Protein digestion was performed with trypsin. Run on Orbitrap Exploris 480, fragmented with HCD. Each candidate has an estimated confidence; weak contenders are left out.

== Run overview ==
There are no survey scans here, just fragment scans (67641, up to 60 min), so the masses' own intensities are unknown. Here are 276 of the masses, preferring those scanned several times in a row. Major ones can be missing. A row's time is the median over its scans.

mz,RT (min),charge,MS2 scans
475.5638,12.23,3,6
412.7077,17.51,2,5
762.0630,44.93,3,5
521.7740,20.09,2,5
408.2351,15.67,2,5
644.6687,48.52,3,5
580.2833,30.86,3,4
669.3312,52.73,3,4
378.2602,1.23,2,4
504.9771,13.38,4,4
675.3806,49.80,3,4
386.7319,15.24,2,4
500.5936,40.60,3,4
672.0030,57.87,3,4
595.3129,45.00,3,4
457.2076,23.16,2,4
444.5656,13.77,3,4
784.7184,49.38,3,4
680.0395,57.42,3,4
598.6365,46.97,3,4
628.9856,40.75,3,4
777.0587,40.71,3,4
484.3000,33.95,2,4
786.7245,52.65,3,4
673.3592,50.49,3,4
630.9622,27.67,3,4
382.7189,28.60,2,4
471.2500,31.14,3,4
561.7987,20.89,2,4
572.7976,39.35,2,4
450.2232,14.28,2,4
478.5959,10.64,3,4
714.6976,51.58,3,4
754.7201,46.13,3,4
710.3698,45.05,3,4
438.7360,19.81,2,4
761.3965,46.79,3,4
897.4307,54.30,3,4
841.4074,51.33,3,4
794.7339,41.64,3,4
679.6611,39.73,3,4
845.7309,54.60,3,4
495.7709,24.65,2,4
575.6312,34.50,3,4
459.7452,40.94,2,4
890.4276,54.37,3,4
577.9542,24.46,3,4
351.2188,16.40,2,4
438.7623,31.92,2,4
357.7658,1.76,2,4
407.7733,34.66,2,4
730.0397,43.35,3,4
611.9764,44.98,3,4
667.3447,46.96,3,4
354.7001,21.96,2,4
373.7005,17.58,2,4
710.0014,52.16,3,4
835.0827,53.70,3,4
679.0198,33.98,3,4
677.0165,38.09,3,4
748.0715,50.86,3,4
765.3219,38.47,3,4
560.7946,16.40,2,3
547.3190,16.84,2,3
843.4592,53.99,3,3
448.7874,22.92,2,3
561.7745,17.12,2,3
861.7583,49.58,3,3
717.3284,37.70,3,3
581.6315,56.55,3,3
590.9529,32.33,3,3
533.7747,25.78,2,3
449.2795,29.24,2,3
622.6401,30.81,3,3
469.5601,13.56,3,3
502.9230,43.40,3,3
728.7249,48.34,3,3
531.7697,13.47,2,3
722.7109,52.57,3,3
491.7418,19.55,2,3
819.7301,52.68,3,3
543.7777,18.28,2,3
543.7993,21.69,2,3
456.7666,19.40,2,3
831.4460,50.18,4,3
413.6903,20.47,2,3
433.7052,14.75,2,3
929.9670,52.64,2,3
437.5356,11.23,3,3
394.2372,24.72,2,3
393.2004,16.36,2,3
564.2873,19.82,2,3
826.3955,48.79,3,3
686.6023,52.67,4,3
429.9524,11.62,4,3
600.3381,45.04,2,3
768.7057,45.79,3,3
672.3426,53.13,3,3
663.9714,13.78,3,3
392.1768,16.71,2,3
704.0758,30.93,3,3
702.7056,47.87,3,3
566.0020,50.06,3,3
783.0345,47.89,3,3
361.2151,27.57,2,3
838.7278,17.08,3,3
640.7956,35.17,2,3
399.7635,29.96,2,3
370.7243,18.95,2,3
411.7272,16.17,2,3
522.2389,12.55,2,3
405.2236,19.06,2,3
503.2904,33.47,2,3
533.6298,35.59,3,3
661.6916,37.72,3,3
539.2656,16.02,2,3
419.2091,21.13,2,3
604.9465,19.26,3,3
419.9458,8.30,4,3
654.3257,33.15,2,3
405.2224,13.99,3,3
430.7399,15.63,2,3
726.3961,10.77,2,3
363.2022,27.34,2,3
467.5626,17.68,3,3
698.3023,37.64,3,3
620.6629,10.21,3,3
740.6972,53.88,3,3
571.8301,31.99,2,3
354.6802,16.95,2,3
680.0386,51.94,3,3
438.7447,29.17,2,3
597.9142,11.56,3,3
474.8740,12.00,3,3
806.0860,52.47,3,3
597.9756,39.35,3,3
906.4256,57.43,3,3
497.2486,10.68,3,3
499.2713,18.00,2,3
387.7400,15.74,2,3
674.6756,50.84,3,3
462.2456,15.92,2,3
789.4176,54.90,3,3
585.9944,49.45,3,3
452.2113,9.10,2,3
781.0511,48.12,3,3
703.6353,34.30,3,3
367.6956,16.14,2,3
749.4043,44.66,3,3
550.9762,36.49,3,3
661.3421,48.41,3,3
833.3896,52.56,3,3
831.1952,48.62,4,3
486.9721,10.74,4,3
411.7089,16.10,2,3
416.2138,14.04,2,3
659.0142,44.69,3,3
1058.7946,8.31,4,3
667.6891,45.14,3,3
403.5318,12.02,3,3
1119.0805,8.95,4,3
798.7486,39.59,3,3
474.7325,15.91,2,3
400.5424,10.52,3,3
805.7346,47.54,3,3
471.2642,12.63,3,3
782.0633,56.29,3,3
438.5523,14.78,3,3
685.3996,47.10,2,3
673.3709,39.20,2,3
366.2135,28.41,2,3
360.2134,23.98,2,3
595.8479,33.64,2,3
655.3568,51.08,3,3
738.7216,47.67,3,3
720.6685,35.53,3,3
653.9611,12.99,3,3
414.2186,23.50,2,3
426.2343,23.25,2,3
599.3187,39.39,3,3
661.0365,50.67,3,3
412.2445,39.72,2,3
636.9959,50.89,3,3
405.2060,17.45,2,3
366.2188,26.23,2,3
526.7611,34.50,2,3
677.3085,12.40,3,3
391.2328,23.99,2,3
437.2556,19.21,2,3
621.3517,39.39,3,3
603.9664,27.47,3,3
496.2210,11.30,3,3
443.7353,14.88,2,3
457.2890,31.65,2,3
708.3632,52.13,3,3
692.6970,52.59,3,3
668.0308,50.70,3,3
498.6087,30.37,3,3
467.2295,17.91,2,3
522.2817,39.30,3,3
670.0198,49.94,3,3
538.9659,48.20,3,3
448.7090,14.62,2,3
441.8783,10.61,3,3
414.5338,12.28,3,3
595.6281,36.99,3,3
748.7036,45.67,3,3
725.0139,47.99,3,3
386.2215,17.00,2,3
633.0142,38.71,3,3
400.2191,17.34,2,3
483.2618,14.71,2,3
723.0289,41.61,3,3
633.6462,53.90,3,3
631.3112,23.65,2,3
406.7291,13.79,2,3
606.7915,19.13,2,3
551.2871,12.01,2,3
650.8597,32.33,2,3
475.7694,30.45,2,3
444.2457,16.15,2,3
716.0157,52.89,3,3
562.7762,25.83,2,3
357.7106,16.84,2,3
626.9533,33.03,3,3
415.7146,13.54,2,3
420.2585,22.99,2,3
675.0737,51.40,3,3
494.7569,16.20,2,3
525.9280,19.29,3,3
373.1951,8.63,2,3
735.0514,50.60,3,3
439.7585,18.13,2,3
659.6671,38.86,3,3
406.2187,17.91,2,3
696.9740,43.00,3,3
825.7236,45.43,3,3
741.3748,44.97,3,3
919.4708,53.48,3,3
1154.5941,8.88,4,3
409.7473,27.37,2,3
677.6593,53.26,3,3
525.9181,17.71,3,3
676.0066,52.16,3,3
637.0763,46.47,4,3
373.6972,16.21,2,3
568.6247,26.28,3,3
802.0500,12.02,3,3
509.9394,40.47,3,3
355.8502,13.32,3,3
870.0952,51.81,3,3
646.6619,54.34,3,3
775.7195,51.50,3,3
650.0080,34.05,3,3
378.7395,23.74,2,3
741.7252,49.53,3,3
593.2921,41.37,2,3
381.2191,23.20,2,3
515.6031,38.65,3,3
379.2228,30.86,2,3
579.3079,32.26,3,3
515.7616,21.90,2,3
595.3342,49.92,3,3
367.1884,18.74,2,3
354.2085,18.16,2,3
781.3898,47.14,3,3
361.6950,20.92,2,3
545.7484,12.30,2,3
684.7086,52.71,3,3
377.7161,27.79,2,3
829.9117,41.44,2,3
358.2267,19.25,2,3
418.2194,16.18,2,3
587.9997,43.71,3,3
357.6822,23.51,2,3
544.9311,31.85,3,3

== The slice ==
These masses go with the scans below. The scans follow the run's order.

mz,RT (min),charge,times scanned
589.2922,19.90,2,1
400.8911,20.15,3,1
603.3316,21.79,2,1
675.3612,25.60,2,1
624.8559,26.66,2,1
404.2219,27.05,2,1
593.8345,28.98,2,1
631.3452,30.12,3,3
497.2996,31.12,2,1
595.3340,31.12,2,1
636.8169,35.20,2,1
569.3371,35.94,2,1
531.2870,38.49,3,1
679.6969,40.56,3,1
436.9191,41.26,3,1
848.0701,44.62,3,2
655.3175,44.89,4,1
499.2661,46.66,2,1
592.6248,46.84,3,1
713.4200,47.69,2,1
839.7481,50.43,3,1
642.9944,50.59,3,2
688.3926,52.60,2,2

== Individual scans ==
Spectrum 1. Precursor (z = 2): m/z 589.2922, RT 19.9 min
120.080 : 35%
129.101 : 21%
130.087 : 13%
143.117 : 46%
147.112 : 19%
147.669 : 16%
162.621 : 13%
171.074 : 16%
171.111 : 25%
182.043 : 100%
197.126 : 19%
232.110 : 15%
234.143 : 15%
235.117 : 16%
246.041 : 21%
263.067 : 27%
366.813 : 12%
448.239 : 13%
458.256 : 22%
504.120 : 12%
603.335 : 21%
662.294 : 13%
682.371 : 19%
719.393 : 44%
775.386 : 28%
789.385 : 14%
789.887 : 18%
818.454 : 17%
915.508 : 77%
Best hit: DM[Oxidation]PVTVAVDSK (confidence 0.99)
Marked peaks: 129.101 (y(1)-18), 130.087 (y(1)-17), 147.112 (y(1)), 234.143 (y(2)), 263.067 (b(2)), 448.239 (y(4)), 458.256 (y(9)^2), 719.393 (y(7)), 818.454 (y(8)), 915.508 (y(9))

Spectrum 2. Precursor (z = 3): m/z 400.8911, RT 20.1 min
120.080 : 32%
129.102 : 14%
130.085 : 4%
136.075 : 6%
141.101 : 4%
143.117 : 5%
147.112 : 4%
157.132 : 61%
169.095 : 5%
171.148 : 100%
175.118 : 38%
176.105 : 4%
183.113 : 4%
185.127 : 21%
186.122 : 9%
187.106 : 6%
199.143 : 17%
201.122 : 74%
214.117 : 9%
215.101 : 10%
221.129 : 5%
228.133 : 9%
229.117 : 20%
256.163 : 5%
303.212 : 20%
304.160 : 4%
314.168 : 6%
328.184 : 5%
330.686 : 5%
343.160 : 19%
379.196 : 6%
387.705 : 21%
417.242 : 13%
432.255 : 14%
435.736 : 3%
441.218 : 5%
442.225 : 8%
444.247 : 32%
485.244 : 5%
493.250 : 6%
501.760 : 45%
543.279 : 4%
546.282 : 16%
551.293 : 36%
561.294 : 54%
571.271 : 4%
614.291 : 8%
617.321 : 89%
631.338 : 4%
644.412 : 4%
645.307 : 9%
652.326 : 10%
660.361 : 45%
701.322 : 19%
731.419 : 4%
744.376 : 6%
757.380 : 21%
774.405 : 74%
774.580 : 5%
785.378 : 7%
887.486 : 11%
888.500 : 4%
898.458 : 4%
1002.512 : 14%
Best hit: VVDLNVEEKR (confidence 0.99)
Marked peaks: 171.148 (a(2)), 175.118 (y(1)), 186.122 (internal NV-28), 187.106 (internal VD-28), 199.143 (b(2)), 201.122 (internal DL-28), 214.117 (internal NV), 215.101 (internal VD), 228.133 (internal LN), 229.117 (internal DL), 303.212 (y(2)), 314.168 (b(3)), 328.184 (internal VDL), 330.686 (y(5)^2), 343.160 (internal DLN), 379.196 (y(6)-17^2), 387.705 (y(6)^2), 432.255 (y(3)), 435.736 (y(7)-17^2), 442.225 (internal VDLN), 444.247 (y(7)^2), 493.250 (y(8)-17^2), 501.760 (y(8)^2), 543.279 (y(4)-18), 551.293 (y(9)^2), 561.294 (y(4)), 660.361 (y(5)), 757.380 (y(6)-17), 774.405 (y(6)), 887.486 (y(7)), 1002.512 (y(8))

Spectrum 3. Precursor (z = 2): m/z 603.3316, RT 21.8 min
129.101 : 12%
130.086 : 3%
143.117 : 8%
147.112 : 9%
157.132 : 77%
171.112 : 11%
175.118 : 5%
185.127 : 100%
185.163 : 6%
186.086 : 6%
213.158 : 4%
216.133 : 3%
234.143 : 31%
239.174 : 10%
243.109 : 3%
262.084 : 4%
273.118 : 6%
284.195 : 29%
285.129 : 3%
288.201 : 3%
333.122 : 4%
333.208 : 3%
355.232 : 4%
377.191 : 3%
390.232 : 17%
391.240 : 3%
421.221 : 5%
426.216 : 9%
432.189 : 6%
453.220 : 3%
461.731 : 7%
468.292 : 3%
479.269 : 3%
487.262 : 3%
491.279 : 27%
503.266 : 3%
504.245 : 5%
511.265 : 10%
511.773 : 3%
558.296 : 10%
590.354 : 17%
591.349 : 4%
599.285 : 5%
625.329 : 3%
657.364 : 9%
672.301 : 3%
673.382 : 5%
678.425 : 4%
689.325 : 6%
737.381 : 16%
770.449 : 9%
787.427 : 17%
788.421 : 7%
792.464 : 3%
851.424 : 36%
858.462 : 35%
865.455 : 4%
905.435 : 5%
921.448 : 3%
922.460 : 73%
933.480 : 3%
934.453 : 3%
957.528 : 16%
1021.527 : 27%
Best hit: ALVANM[Oxidation]VTGVSK (confidence 0.99)
Marked peaks: 129.101 (y(1)-18), 130.086 (y(1)-17), 143.117 (internal VA-28), 147.112 (y(1)), 157.132 (a(2)), 171.112 (internal VA), 185.127 (b(2)), 185.163 (internal LV-28), 186.086 (internal AN), 213.158 (internal LV), 216.133 (y(2)-18), 234.143 (y(2)), 262.084 (internal NM[Oxidation]), 284.195 (b(3)), 333.122 (internal ANM[Oxidation]), 333.208 (y(3)), 355.232 (b(4)), 390.232 (y(4)), 426.216 (y(8)^2), 432.189 (internal VANM[Oxidation]), 453.220 (y(9)-17^2), 461.731 (y(9)^2), 479.269 (y(10)-64^2), 491.279 (y(5)), 511.265 (y(10)^2), 599.285 (b(6)-17), 673.382 (y(7)-64), 737.381 (y(7)), 787.427 (y(8)-64), 851.424 (y(8)), 858.462 (y(9)-64), 905.435 (y(9)-17), 922.460 (y(9)), 957.528 (y(10)-64), 1021.527 (y(10))

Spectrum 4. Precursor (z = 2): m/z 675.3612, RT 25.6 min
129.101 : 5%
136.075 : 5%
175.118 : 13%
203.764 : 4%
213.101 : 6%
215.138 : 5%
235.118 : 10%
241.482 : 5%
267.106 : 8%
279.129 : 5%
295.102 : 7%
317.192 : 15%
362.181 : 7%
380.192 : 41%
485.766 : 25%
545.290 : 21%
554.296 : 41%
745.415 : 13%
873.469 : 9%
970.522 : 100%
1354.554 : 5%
Best hit: IEHPQSLIDAAR (confidence 0.99)
Marked peaks: 175.118 (y(1)), 215.138 (a(2)), 235.118 (internal HP), 267.106 (internal EH), 317.192 (y(3)), 362.181 (b(3)-18), 380.192 (b(3)), 485.766 (y(9)^2), 545.290 (y(10)-18^2), 554.296 (y(10)^2), 745.415 (y(7)), 873.469 (y(8)), 970.522 (y(9))

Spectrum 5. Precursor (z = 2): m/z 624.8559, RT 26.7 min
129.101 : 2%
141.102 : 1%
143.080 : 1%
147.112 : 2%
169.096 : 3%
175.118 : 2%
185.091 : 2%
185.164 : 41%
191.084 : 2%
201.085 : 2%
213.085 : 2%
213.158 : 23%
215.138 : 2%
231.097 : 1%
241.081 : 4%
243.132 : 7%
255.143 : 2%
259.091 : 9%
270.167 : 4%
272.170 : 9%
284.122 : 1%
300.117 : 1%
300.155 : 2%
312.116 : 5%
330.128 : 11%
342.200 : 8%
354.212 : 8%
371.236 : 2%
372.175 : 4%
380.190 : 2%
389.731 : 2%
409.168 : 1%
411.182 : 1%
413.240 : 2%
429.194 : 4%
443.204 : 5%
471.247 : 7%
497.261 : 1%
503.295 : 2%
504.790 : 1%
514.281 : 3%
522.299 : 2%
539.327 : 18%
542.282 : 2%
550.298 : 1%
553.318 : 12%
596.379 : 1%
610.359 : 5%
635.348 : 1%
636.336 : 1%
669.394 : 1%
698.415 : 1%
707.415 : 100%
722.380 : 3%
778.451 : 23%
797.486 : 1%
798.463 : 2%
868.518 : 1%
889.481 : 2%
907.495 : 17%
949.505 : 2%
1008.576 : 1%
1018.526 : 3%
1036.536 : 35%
Best hit: VIEEAPAPGIPR (confidence 0.90)
Marked peaks: 141.102 (internal AP-28), 169.096 (internal AP), 175.118 (y(1)), 185.164 (a(2)), 201.085 (internal EA), 213.158 (b(2)), 215.138 (internal IE-28), 231.097 (internal EE-28), 241.081 (internal EE-18), 243.132 (internal IE), 255.143 (y(2)-17), 259.091 (internal EE), 272.170 (y(2)), 312.116 (internal EEA-18), 330.128 (internal EEA), 342.200 (b(3)), 354.212 (y(7)^2), 372.175 (internal IEE), 389.731 (y(8)^2), 471.247 (b(4)), 514.281 (a(5)), 522.299 (y(5)-17), 539.327 (y(5)), 542.282 (b(5)), 610.359 (y(6)), 707.415 (y(7)), 778.451 (y(8)), 889.481 (y(9)-18), 907.495 (y(9)), 1018.526 (y(10)-18), 1036.536 (y(10))

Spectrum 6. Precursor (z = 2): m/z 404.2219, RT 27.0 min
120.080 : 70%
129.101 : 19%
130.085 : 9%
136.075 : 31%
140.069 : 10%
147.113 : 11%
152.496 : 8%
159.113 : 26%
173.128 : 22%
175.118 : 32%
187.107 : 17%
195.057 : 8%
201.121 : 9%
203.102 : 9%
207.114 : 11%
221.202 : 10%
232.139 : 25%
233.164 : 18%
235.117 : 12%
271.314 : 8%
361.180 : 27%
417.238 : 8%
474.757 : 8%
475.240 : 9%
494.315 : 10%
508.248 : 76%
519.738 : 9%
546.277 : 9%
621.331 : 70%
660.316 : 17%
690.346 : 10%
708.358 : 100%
Best hit: VSLFEGR (confidence 0.98)
Marked peaks: 120.080 (imm F), 159.113 (a(2)), 173.128 (internal SL-28), 175.118 (y(1)), 187.107 (b(2)), 201.121 (internal SL), 232.139 (y(2)), 361.180 (y(3)), 508.248 (y(4)), 621.331 (y(5)), 690.346 (y(6)-18), 708.358 (y(6))

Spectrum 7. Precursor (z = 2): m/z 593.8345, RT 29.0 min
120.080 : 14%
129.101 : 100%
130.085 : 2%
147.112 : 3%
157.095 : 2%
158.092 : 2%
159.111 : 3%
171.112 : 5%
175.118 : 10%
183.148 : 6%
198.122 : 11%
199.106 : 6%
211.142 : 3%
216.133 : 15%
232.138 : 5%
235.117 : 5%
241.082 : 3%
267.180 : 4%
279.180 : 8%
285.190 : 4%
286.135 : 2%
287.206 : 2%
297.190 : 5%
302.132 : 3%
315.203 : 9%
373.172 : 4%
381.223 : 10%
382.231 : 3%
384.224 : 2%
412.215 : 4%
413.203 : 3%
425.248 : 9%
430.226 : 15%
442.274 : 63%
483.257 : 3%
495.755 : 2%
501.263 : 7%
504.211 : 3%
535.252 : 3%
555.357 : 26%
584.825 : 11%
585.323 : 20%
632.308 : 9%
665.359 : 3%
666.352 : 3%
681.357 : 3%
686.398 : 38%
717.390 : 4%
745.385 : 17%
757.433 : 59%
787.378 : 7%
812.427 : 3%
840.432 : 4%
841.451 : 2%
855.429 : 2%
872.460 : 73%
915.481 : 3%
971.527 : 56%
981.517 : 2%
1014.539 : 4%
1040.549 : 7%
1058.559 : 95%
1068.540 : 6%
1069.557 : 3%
Best hit: KSVDAMIPIGR (confidence 0.99)
Marked peaks: 158.092 (y(1)-17), 171.112 (internal IG), 175.118 (y(1)), 183.148 (internal IP-28), 198.122 (b(2)-18), 199.106 (b(2)-17), 211.142 (internal IP), 216.133 (b(2)), 232.138 (y(2)), 286.135 (internal VDA), 287.206 (a(3)), 297.190 (b(3)-18), 302.132 (internal SVD), 315.203 (b(3)), 373.172 (internal SVDA), 412.215 (b(4)-18), 413.203 (b(4)-17), 425.248 (y(4)-17), 430.226 (b(4)), 442.274 (y(4)), 483.257 (b(5)-18), 501.263 (b(5)), 555.357 (y(5)), 584.825 (precursor-18^2), 632.308 (b(6)), 686.398 (y(6)), 717.390 (a(7)), 745.385 (b(7)), 757.433 (y(7)), 855.429 (y(8)-17), 872.460 (y(8)), 971.527 (y(9)), 1040.549 (y(10)-18), 1058.559 (y(10))

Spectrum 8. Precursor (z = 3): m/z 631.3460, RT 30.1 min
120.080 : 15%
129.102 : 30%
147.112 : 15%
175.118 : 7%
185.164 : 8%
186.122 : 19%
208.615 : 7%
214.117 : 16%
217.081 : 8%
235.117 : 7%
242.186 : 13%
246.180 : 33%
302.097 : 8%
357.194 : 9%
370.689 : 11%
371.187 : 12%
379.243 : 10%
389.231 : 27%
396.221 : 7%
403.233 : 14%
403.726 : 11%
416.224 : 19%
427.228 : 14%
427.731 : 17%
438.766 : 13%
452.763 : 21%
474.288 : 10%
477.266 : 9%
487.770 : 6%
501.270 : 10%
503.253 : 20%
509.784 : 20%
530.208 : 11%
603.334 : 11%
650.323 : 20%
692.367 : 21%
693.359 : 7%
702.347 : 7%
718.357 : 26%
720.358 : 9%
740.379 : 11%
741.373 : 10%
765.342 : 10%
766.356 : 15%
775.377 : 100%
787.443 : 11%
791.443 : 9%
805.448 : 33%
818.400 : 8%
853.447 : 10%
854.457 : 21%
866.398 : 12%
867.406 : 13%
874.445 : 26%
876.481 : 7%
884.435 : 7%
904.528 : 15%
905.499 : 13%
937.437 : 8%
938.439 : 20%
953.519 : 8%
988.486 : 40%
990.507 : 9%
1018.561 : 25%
Best hit: IKHPSEIVNVGDEIDVK (confidence 0.90)
Marked peaks: 129.102 (y(1)-18), 147.112 (y(1)), 186.122 (internal VN-28), 214.117 (internal VN), 217.081 (internal SE), 235.117 (internal HP), 242.186 (b(2)), 246.180 (y(2)), 302.097 (internal GDE), 379.243 (b(3)), 403.233 (b(7)^2), 452.763 (b(8)^2), 474.288 (y(4)), 501.270 (b(9)-17^2), 509.784 (b(9)^2), 603.334 (y(5)), 692.367 (b(6)), 718.357 (y(6)), 775.377 (y(7)), 787.443 (b(7)-18), 805.448 (b(7)), 874.445 (y(8)), 904.528 (b(8)), 988.486 (y(9)), 1018.561 (b(9))

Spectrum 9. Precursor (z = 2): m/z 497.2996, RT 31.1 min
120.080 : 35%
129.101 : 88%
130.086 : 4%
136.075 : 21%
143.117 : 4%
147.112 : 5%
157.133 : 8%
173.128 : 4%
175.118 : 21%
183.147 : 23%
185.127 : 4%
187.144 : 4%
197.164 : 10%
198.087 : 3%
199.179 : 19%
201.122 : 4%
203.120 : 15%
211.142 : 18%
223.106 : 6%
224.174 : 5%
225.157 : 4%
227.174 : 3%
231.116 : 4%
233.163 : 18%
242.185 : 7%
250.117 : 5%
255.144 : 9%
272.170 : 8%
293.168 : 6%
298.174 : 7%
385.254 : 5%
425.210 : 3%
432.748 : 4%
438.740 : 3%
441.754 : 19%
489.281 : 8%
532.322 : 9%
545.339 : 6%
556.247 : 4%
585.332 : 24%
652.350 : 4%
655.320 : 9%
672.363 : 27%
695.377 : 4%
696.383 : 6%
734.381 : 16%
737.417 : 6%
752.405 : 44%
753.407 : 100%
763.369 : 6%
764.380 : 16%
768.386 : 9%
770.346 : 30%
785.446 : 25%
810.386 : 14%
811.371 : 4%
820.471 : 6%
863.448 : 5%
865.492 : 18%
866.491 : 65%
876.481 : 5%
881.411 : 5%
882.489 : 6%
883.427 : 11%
Best hit: KLGYFLPR (confidence 0.99)
Marked peaks: 120.080 (imm F), 136.075 (imm Y), 175.118 (y(1)), 224.174 (b(2)-18), 225.157 (b(2)-17), 242.185 (b(2)), 255.144 (y(2)-17), 272.170 (y(2)), 385.254 (y(3)), 532.322 (y(4)), 695.377 (y(5)), 752.405 (y(6)), 865.492 (y(7))

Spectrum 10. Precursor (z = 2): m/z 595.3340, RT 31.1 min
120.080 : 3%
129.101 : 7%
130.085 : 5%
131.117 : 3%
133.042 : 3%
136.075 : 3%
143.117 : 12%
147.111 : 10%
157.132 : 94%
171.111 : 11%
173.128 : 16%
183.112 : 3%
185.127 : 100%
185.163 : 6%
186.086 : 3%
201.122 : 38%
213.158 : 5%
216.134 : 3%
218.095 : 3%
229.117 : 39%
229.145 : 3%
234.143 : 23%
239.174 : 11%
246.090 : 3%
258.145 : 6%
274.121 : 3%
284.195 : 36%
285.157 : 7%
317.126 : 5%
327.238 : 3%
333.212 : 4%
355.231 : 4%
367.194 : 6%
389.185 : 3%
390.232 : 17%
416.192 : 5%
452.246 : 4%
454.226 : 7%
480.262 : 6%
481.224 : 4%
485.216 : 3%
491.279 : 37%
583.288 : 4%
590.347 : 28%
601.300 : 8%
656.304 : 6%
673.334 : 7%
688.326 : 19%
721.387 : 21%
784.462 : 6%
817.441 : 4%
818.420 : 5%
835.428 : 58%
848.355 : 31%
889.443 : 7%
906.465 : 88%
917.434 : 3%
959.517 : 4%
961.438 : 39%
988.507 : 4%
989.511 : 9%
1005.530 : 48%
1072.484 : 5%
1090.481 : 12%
Relative to scan 3, this peptide measures about 16.00 Da lighter. The peaks in common include scan 3's b(2), b(3), b(4), y(1), y(2), y(3), y(4) and y(5). Moved by the same mass: scan 3's y(7) to 721.387, y(8) to 835.428, y(9) to 906.465, y(10) to 1005.530.
Best hit: ALVANMVTGVSK (confidence 0.99)
Marked peaks: 129.101 (y(1)-18), 130.085 (y(1)-17), 143.117 (internal VA-28), 147.111 (y(1)), 157.132 (a(2)), 171.111 (internal VA), 173.128 (internal VT-28), 183.112 (internal VT-18), 185.127 (b(2)), 185.163 (internal LV-28), 186.086 (internal AN), 201.122 (internal VT), 213.158 (internal LV), 216.134 (y(2)-18), 218.095 (internal NM-28), 234.143 (y(2)), 246.090 (internal NM), 258.145 (internal VTG), 284.195 (b(3)), 317.126 (internal ANM), 327.238 (a(4)), 333.212 (y(3)), 355.231 (b(4)), 389.185 (internal MVTG), 390.232 (y(4)), 416.192 (internal VANM), 452.246 (b(5)-17), 491.279 (y(5)), 583.288 (b(6)-17), 590.347 (y(6)), 721.387 (y(7)), 835.428 (y(8)), 889.443 (y(9)-17), 906.465 (y(9)), 988.507 (y(10)-17), 1005.530 (y(10))

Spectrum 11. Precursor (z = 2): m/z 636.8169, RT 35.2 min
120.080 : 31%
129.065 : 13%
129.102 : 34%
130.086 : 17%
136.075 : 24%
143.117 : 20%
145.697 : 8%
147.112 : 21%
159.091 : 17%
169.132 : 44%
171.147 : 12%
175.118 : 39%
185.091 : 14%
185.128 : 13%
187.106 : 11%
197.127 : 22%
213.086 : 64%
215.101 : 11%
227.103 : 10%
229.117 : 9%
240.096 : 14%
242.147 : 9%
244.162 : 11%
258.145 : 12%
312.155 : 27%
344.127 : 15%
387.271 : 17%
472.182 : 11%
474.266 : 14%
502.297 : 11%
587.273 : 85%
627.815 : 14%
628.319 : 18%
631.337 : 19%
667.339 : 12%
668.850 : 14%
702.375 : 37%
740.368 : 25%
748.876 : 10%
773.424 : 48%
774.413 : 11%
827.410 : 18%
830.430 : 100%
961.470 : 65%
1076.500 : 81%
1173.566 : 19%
Best hit: VPDMGAAEDVLR (confidence 0.99)
Marked peaks: 129.065 (internal GA), 169.132 (a(2)), 175.118 (y(1)), 185.091 (internal PD-28), 187.106 (internal DV-28), 197.127 (b(2)), 213.086 (internal PD), 215.101 (internal DV), 312.155 (b(3)), 344.127 (internal PDM), 387.271 (y(3)), 472.182 (internal PDMGA), 502.297 (y(4)), 587.273 (y(11)^2), 627.815 (precursor-18^2), 628.319 (precursor-18^2+i), 631.337 (y(5)), 702.375 (y(6)), 773.424 (y(7)), 830.430 (y(8)), 961.470 (y(9)), 1076.500 (y(10)), 1173.566 (y(11))

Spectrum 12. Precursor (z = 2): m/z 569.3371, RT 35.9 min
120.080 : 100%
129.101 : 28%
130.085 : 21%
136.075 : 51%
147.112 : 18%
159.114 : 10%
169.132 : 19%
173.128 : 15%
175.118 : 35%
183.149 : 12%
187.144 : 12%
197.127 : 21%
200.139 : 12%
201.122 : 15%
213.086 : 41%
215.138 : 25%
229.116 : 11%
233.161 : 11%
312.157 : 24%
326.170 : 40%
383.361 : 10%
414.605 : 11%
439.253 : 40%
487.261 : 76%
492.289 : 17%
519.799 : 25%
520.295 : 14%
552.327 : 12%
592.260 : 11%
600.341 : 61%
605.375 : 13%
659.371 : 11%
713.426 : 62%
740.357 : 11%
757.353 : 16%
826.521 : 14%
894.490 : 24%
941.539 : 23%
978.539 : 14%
Best hit: VPDILIGTPGR (confidence 0.99)
Marked peaks: 169.132 (a(2)), 175.118 (y(1)), 197.127 (b(2)), 312.157 (b(3)), 326.170 (internal PDI), 439.253 (internal PDIL), 487.261 (y(5)), 519.799 (y(10)^2), 600.341 (y(6)), 713.426 (y(7)), 826.521 (y(8)), 941.539 (y(9))

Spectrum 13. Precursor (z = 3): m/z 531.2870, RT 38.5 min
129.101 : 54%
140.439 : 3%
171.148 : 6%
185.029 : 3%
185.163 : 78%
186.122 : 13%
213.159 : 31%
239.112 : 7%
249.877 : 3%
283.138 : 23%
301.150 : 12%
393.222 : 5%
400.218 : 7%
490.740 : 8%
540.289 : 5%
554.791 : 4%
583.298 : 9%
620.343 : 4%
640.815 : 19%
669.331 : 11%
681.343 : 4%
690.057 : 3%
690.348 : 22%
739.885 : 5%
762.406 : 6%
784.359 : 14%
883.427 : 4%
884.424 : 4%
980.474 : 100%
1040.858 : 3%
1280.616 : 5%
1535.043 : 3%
Best hit: IVVN[Deamidated]GKPVDEFFAR (confidence 0.99)
Marked peaks: 185.163 (a(2)), 186.122 (internal GK), 213.159 (b(2)), 301.150 (internal N[Deamidated]GK), 393.222 (y(3)), 400.218 (internal VN[Deamidated]GK), 490.740 (y(8)^2), 540.289 (y(4)), 554.791 (y(9)^2), 583.298 (y(10)^2), 640.815 (y(11)^2), 669.331 (y(5)), 681.343 (y(12)-18^2), 690.348 (y(12)^2), 739.885 (y(13)^2), 784.359 (y(6)), 883.427 (y(7)), 884.424 (y(7)+i), 980.474 (y(8)), 1280.616 (y(11))

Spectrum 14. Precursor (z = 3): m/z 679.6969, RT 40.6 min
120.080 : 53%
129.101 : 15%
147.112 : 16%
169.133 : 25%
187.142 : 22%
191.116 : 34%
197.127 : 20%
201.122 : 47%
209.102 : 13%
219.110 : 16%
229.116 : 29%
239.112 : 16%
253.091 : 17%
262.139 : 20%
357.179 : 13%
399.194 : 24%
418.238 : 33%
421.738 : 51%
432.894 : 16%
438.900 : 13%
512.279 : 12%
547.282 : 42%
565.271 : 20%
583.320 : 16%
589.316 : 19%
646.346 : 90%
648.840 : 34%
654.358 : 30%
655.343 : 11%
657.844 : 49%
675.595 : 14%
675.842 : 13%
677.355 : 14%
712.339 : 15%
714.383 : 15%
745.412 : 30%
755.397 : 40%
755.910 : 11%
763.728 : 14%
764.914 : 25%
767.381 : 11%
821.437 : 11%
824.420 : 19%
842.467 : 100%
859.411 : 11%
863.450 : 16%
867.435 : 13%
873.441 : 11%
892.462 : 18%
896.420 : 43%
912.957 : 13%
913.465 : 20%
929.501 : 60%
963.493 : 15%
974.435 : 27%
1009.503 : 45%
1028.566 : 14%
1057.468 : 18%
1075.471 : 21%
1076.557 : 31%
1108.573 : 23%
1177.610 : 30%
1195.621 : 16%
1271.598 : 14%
Best hit: AFNPSHLEIVSPVVEGSVR (confidence 0.99)
Marked peaks: 120.080 (imm F), 169.133 (internal PV-28), 191.116 (a(2)), 197.127 (internal PV), 201.122 (internal VE-28), 219.110 (b(2)), 229.116 (internal VE), 418.238 (y(4)), 421.738 (y(8)^2), 547.282 (y(5)), 646.346 (y(6)), 677.355 (internal PSHLEI), 745.412 (y(7)), 767.381 (b(7)), 842.467 (y(8)), 873.441 (b(17)-18^2), 896.420 (b(8)), 929.501 (y(9)), 1009.503 (b(9)), 1028.566 (y(10)), 1108.573 (b(10))

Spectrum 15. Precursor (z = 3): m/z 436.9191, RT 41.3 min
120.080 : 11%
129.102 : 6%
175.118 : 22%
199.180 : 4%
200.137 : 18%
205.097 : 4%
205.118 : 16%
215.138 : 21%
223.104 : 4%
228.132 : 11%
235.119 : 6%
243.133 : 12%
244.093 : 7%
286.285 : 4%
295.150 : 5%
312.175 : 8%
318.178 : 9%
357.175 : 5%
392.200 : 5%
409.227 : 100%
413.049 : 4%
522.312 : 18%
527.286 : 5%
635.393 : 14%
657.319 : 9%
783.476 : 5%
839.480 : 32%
Best hit: LENIGFLIPHR (confidence 0.99)
Marked peaks: 120.080 (imm F), 175.118 (y(1)), 200.137 (internal NI-28), 205.097 (internal GF), 205.118 (y(3)^2), 215.138 (a(2)), 228.132 (internal NI), 235.119 (internal PH), 243.133 (b(2)), 244.093 (internal EN), 295.150 (y(2)-17), 312.175 (y(2)), 318.178 (internal IGF), 357.175 (b(3)), 392.200 (y(3)-17), 409.227 (y(3)), 522.312 (y(4)), 527.286 (b(5)), 635.393 (y(5)), 657.319 (b(6)-17), 839.480 (y(7))

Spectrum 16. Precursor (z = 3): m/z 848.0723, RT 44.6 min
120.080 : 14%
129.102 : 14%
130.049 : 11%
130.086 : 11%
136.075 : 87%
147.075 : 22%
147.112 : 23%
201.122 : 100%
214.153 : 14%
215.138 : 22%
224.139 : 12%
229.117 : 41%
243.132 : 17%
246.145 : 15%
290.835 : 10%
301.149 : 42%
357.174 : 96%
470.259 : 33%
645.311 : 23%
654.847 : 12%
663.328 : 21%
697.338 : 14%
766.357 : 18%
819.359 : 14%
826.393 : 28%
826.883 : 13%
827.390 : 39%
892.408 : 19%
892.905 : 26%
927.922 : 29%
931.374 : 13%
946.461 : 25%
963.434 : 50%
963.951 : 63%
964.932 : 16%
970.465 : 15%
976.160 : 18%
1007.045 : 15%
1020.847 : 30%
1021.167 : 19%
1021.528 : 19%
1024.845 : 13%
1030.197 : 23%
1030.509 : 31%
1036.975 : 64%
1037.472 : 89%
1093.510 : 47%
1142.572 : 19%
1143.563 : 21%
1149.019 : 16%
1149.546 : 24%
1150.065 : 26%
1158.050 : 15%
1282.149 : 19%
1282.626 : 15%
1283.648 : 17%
Best hit: DIQLFAAMSGDHNPVHLDAEYAK (confidence 0.99)
Marked peaks: 120.080 (imm F), 129.102 (y(1)-18), 130.086 (y(1)-17), 136.075 (imm Y), 147.112 (y(1)), 201.122 (a(2)), 229.117 (b(2)), 357.174 (b(3)), 470.259 (b(4)), 697.338 (y(12)^2), 826.883 (y(15)^2), 892.408 (y(16)^2), 892.905 (y(16)^2+i), 927.922 (y(17)^2), 946.461 (y(8)), 963.434 (y(18)^2), 1036.975 (y(19)^2), 1037.472 (y(19)^2+i), 1093.510 (y(20)^2), 1142.572 (y(10)), 1149.019 (y(21)-17^2)

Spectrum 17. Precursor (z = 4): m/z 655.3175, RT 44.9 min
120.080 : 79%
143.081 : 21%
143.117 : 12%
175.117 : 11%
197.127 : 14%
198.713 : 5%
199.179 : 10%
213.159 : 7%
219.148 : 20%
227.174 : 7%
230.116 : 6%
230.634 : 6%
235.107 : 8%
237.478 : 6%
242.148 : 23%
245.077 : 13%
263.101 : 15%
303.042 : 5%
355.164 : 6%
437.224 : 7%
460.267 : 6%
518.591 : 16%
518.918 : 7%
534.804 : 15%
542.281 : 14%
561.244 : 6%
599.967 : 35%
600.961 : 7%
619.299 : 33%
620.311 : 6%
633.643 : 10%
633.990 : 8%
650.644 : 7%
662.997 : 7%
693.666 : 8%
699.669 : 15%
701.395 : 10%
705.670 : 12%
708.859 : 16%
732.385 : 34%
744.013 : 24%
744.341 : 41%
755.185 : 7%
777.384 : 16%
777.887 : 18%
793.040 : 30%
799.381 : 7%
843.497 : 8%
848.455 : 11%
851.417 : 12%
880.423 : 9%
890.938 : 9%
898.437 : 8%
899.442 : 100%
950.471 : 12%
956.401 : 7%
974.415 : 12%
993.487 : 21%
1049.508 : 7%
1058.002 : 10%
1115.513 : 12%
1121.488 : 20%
Best hit: AAVFDESTPFHATLEELANDRER (confidence 0.99)
Marked peaks: 120.080 (imm F), 143.081 (b(2)), 175.117 (y(1)), 230.634 (y(3)^2), 235.107 (internal FD-28), 242.148 (b(3)), 245.077 (internal DE), 263.101 (internal FD), 437.224 (y(7)^2), 518.591 (y(13)^3), 599.967 (y(15)^3), 633.643 (y(16)^3), 705.670 (y(18)^3), 708.859 (y(12)^2), 744.013 (y(19)^3), 744.341 (y(19)^3+i), 777.384 (y(13)^2), 777.887 (y(13)^2+i), 793.040 (y(20)^3), 890.938 (y(15)-17^2), 899.442 (y(15)^2), 993.487 (y(17)^2), 1058.002 (y(18)^2), 1115.513 (y(19)^2)

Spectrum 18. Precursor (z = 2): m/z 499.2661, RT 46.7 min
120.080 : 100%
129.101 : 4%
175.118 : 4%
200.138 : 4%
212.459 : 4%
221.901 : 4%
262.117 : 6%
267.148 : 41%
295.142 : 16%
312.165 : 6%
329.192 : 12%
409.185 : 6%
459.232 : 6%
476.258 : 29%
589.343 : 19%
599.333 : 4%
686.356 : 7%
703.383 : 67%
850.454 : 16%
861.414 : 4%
Best hit: FFNIFGPR (confidence 0.99)
Marked peaks: 120.080 (imm F), 175.118 (y(1)), 262.117 (internal FN), 267.148 (a(2)), 295.142 (b(2)), 312.165 (y(3)-17), 329.192 (y(3)), 409.185 (b(3)), 459.232 (y(4)-17), 476.258 (y(4)), 589.343 (y(5)), 686.356 (y(6)-17), 703.383 (y(6)), 850.454 (y(7))

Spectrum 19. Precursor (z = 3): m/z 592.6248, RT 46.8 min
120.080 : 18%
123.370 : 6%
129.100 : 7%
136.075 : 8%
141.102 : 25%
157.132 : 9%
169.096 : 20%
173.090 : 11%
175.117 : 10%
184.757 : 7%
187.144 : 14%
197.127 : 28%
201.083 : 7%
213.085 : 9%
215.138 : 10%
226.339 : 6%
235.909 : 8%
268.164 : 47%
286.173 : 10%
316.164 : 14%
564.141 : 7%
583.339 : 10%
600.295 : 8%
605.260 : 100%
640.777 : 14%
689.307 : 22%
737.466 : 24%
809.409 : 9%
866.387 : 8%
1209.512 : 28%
Best hit: LTALPAPDMEHFMFR (confidence 0.99)
Marked peaks: 120.080 (imm F), 141.102 (internal PA-28), 169.096 (internal PA), 173.090 (internal TA), 175.117 (y(1)), 187.144 (a(2)), 197.127 (b(2)-18), 213.085 (internal PD), 215.138 (b(2)), 268.164 (b(3)-18), 286.173 (b(3)), 600.295 (y(4)), 605.260 (y(9)^2), 640.777 (y(10)^2), 689.307 (y(11)^2), 866.387 (y(6)), 1209.512 (y(9))

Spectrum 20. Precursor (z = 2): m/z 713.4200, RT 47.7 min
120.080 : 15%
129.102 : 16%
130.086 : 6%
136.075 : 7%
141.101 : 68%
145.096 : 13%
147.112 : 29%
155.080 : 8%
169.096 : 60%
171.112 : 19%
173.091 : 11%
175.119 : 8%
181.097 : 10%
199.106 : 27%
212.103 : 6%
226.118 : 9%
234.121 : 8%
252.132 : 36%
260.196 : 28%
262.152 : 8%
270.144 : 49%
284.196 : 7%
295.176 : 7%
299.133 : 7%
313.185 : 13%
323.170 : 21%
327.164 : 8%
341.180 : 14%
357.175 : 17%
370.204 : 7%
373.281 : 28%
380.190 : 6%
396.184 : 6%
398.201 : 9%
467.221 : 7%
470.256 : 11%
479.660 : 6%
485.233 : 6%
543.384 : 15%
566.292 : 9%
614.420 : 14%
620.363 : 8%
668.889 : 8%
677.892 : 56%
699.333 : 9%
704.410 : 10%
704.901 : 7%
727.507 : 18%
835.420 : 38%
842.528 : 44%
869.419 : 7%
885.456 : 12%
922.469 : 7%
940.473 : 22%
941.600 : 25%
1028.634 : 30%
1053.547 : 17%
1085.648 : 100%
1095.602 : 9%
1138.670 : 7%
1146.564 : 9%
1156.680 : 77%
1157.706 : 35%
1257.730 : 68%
Best hit: APTAGSVDLAGILLK (confidence 0.99)
Marked peaks: 129.102 (y(1)-18), 130.086 (y(1)-17), 141.101 (a(2)), 145.096 (internal TA-28), 147.112 (y(1)), 155.080 (internal TA-18), 169.096 (b(2)), 171.112 (internal GI), 173.091 (internal TA), 181.097 (internal PT-18), 199.106 (internal PT), 252.132 (b(3)-18), 260.196 (y(2)), 270.144 (b(3)), 284.196 (internal GIL), 313.185 (a(4)), 323.170 (b(4)-18), 327.164 (internal PTAG), 341.180 (b(4)), 357.175 (internal DLAG), 370.204 (a(5)), 373.281 (y(3)), 380.190 (b(5)-18), 398.201 (b(5)), 467.221 (b(6)-18), 485.233 (b(6)), 543.384 (y(5)), 566.292 (b(7)-18), 614.420 (y(6)), 620.363 (y(13)-18^2), 668.889 (y(14)-18^2), 677.892 (y(14)^2), 699.333 (b(8)), 704.410 (precursor-18^2), 704.901 (precursor-17^2), 727.507 (y(7)), 842.528 (y(8)), 922.469 (b(11)-18), 940.473 (b(11)), 941.600 (y(9)), 1028.634 (y(10)), 1053.547 (b(12)), 1085.648 (y(11)), 1138.670 (y(12)-18), 1156.680 (y(12)), 1257.730 (y(13))

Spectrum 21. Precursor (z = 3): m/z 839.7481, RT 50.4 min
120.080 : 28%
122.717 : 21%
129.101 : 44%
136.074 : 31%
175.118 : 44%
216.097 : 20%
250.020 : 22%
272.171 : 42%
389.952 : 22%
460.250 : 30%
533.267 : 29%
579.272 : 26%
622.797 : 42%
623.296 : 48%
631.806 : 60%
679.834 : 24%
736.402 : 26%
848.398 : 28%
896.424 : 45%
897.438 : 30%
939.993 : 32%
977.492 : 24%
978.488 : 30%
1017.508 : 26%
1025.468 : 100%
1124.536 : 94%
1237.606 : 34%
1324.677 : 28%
Best hit: QAADLHASALSQSIVEC[Carbamidomethyl]YLGLDR (confidence 0.90)
Marked peaks: 136.074 (imm Y), 175.118 (y(1)), 216.097 (internal SQ), 460.250 (y(4)), 533.267 (b(11)^2), 631.806 (b(13)-18^2), 736.402 (y(6)), 896.424 (y(7)), 897.438 (y(16)-17^2), 978.488 (b(10)), 1025.468 (y(8)), 1124.536 (y(9)), 1237.606 (y(10))

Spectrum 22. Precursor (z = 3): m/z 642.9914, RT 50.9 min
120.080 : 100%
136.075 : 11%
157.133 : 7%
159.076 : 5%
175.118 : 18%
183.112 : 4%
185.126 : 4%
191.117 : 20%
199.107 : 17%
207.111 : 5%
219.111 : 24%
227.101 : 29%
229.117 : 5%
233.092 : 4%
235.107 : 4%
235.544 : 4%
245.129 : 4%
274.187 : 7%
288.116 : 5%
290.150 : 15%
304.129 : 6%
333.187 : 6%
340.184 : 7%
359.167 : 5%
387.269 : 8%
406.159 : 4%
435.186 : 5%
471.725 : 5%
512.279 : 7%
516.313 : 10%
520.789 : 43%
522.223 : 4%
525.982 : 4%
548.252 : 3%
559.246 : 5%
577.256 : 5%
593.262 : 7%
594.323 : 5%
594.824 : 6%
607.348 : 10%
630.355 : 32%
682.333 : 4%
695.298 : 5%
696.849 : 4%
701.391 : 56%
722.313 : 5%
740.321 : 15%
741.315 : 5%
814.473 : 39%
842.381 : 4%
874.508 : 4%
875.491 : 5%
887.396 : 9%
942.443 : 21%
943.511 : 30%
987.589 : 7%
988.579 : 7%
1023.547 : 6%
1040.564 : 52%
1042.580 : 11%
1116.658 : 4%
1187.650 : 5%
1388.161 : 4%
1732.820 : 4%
Best hit: FAAYSAEFPELANELVR (confidence 0.99)
Marked peaks: 120.080 (imm F), 136.075 (imm Y), 157.133 (internal LA-28), 159.076 (internal SA), 175.118 (y(1)), 185.126 (internal LA), 191.117 (a(2)), 199.107 (internal PE-28), 207.111 (internal AY-28), 219.111 (b(2)), 227.101 (internal PE), 235.107 (internal AY), 245.129 (internal FP), 274.187 (y(2)), 288.116 (internal SAE), 290.150 (b(3)), 340.184 (internal PEL), 387.269 (y(3)), 435.186 (internal SAEF), 512.279 (y(9)-17^2), 516.313 (y(4)), 520.789 (y(9)^2), 593.262 (b(6)-18), 594.323 (y(10)^2), 594.824 (y(10)^2+i), 630.355 (y(5)), 701.391 (y(6)), 722.313 (b(7)-18), 740.321 (b(7)), 814.473 (y(7)), 887.396 (b(8)), 943.511 (y(8)), 1023.547 (y(9)-17), 1040.564 (y(9)), 1187.650 (y(10))

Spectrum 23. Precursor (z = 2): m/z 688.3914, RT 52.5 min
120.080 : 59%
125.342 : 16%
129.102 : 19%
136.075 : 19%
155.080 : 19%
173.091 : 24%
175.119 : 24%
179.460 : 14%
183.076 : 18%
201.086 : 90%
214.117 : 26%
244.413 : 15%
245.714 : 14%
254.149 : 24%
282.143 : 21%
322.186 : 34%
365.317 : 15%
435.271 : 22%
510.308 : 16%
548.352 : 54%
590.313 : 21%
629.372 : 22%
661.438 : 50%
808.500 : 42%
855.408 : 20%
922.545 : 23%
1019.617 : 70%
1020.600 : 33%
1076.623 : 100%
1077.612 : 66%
Best hit: EAVGPNFIIIFR (confidence 0.99)
Marked peaks: 120.080 (imm F), 155.080 (internal GP), 173.091 (a(2)), 175.119 (y(1)), 183.076 (b(2)-18), 201.086 (b(2)), 254.149 (internal VGP), 282.143 (b(3)-18), 322.186 (y(2)), 435.271 (y(3)), 510.308 (y(8)^2), 548.352 (y(4)), 661.438 (y(5)), 808.500 (y(6)), 922.545 (y(7)), 1019.617 (y(8)), 1076.623 (y(9))

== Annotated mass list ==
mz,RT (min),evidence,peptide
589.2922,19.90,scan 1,DM[Oxidation]PVTVAVDSK
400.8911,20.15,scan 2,VVDLNVEEKR
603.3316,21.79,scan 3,ALVANM[Oxidation]VTGVSK
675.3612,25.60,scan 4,IEHPQSLIDAAR
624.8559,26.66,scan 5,VIEEAPAPGIPR
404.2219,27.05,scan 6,VSLFEGR
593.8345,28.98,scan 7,KSVDAMIPIGR
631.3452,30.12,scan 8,IKHPSEIVNVGDEIDVK
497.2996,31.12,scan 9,KLGYFLPR
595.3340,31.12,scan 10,ALVANMVTGVSK
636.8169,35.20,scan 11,VPDMGAAEDVLR
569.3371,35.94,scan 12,VPDILIGTPGR
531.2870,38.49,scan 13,IVVN[Deamidated]GKPVDEFFAR
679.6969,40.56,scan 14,AFNPSHLEIVSPVVEGSVR
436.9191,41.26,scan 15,LENIGFLIPHR
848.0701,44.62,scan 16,DIQLFAAMSGDHNPVHLDAEYAK
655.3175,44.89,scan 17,AAVFDESTPFHATLEELANDRER
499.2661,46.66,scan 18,FFNIFGPR
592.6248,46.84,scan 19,LTALPAPDMEHFMFR
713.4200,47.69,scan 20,APTAGSVDLAGILLK
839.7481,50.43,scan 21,QAADLHASALSQSIVEC[Carbamidomethyl]YLGLDR
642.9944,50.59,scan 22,FAAYSAEFPELANELVR
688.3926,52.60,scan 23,EAVGPNFIIIFR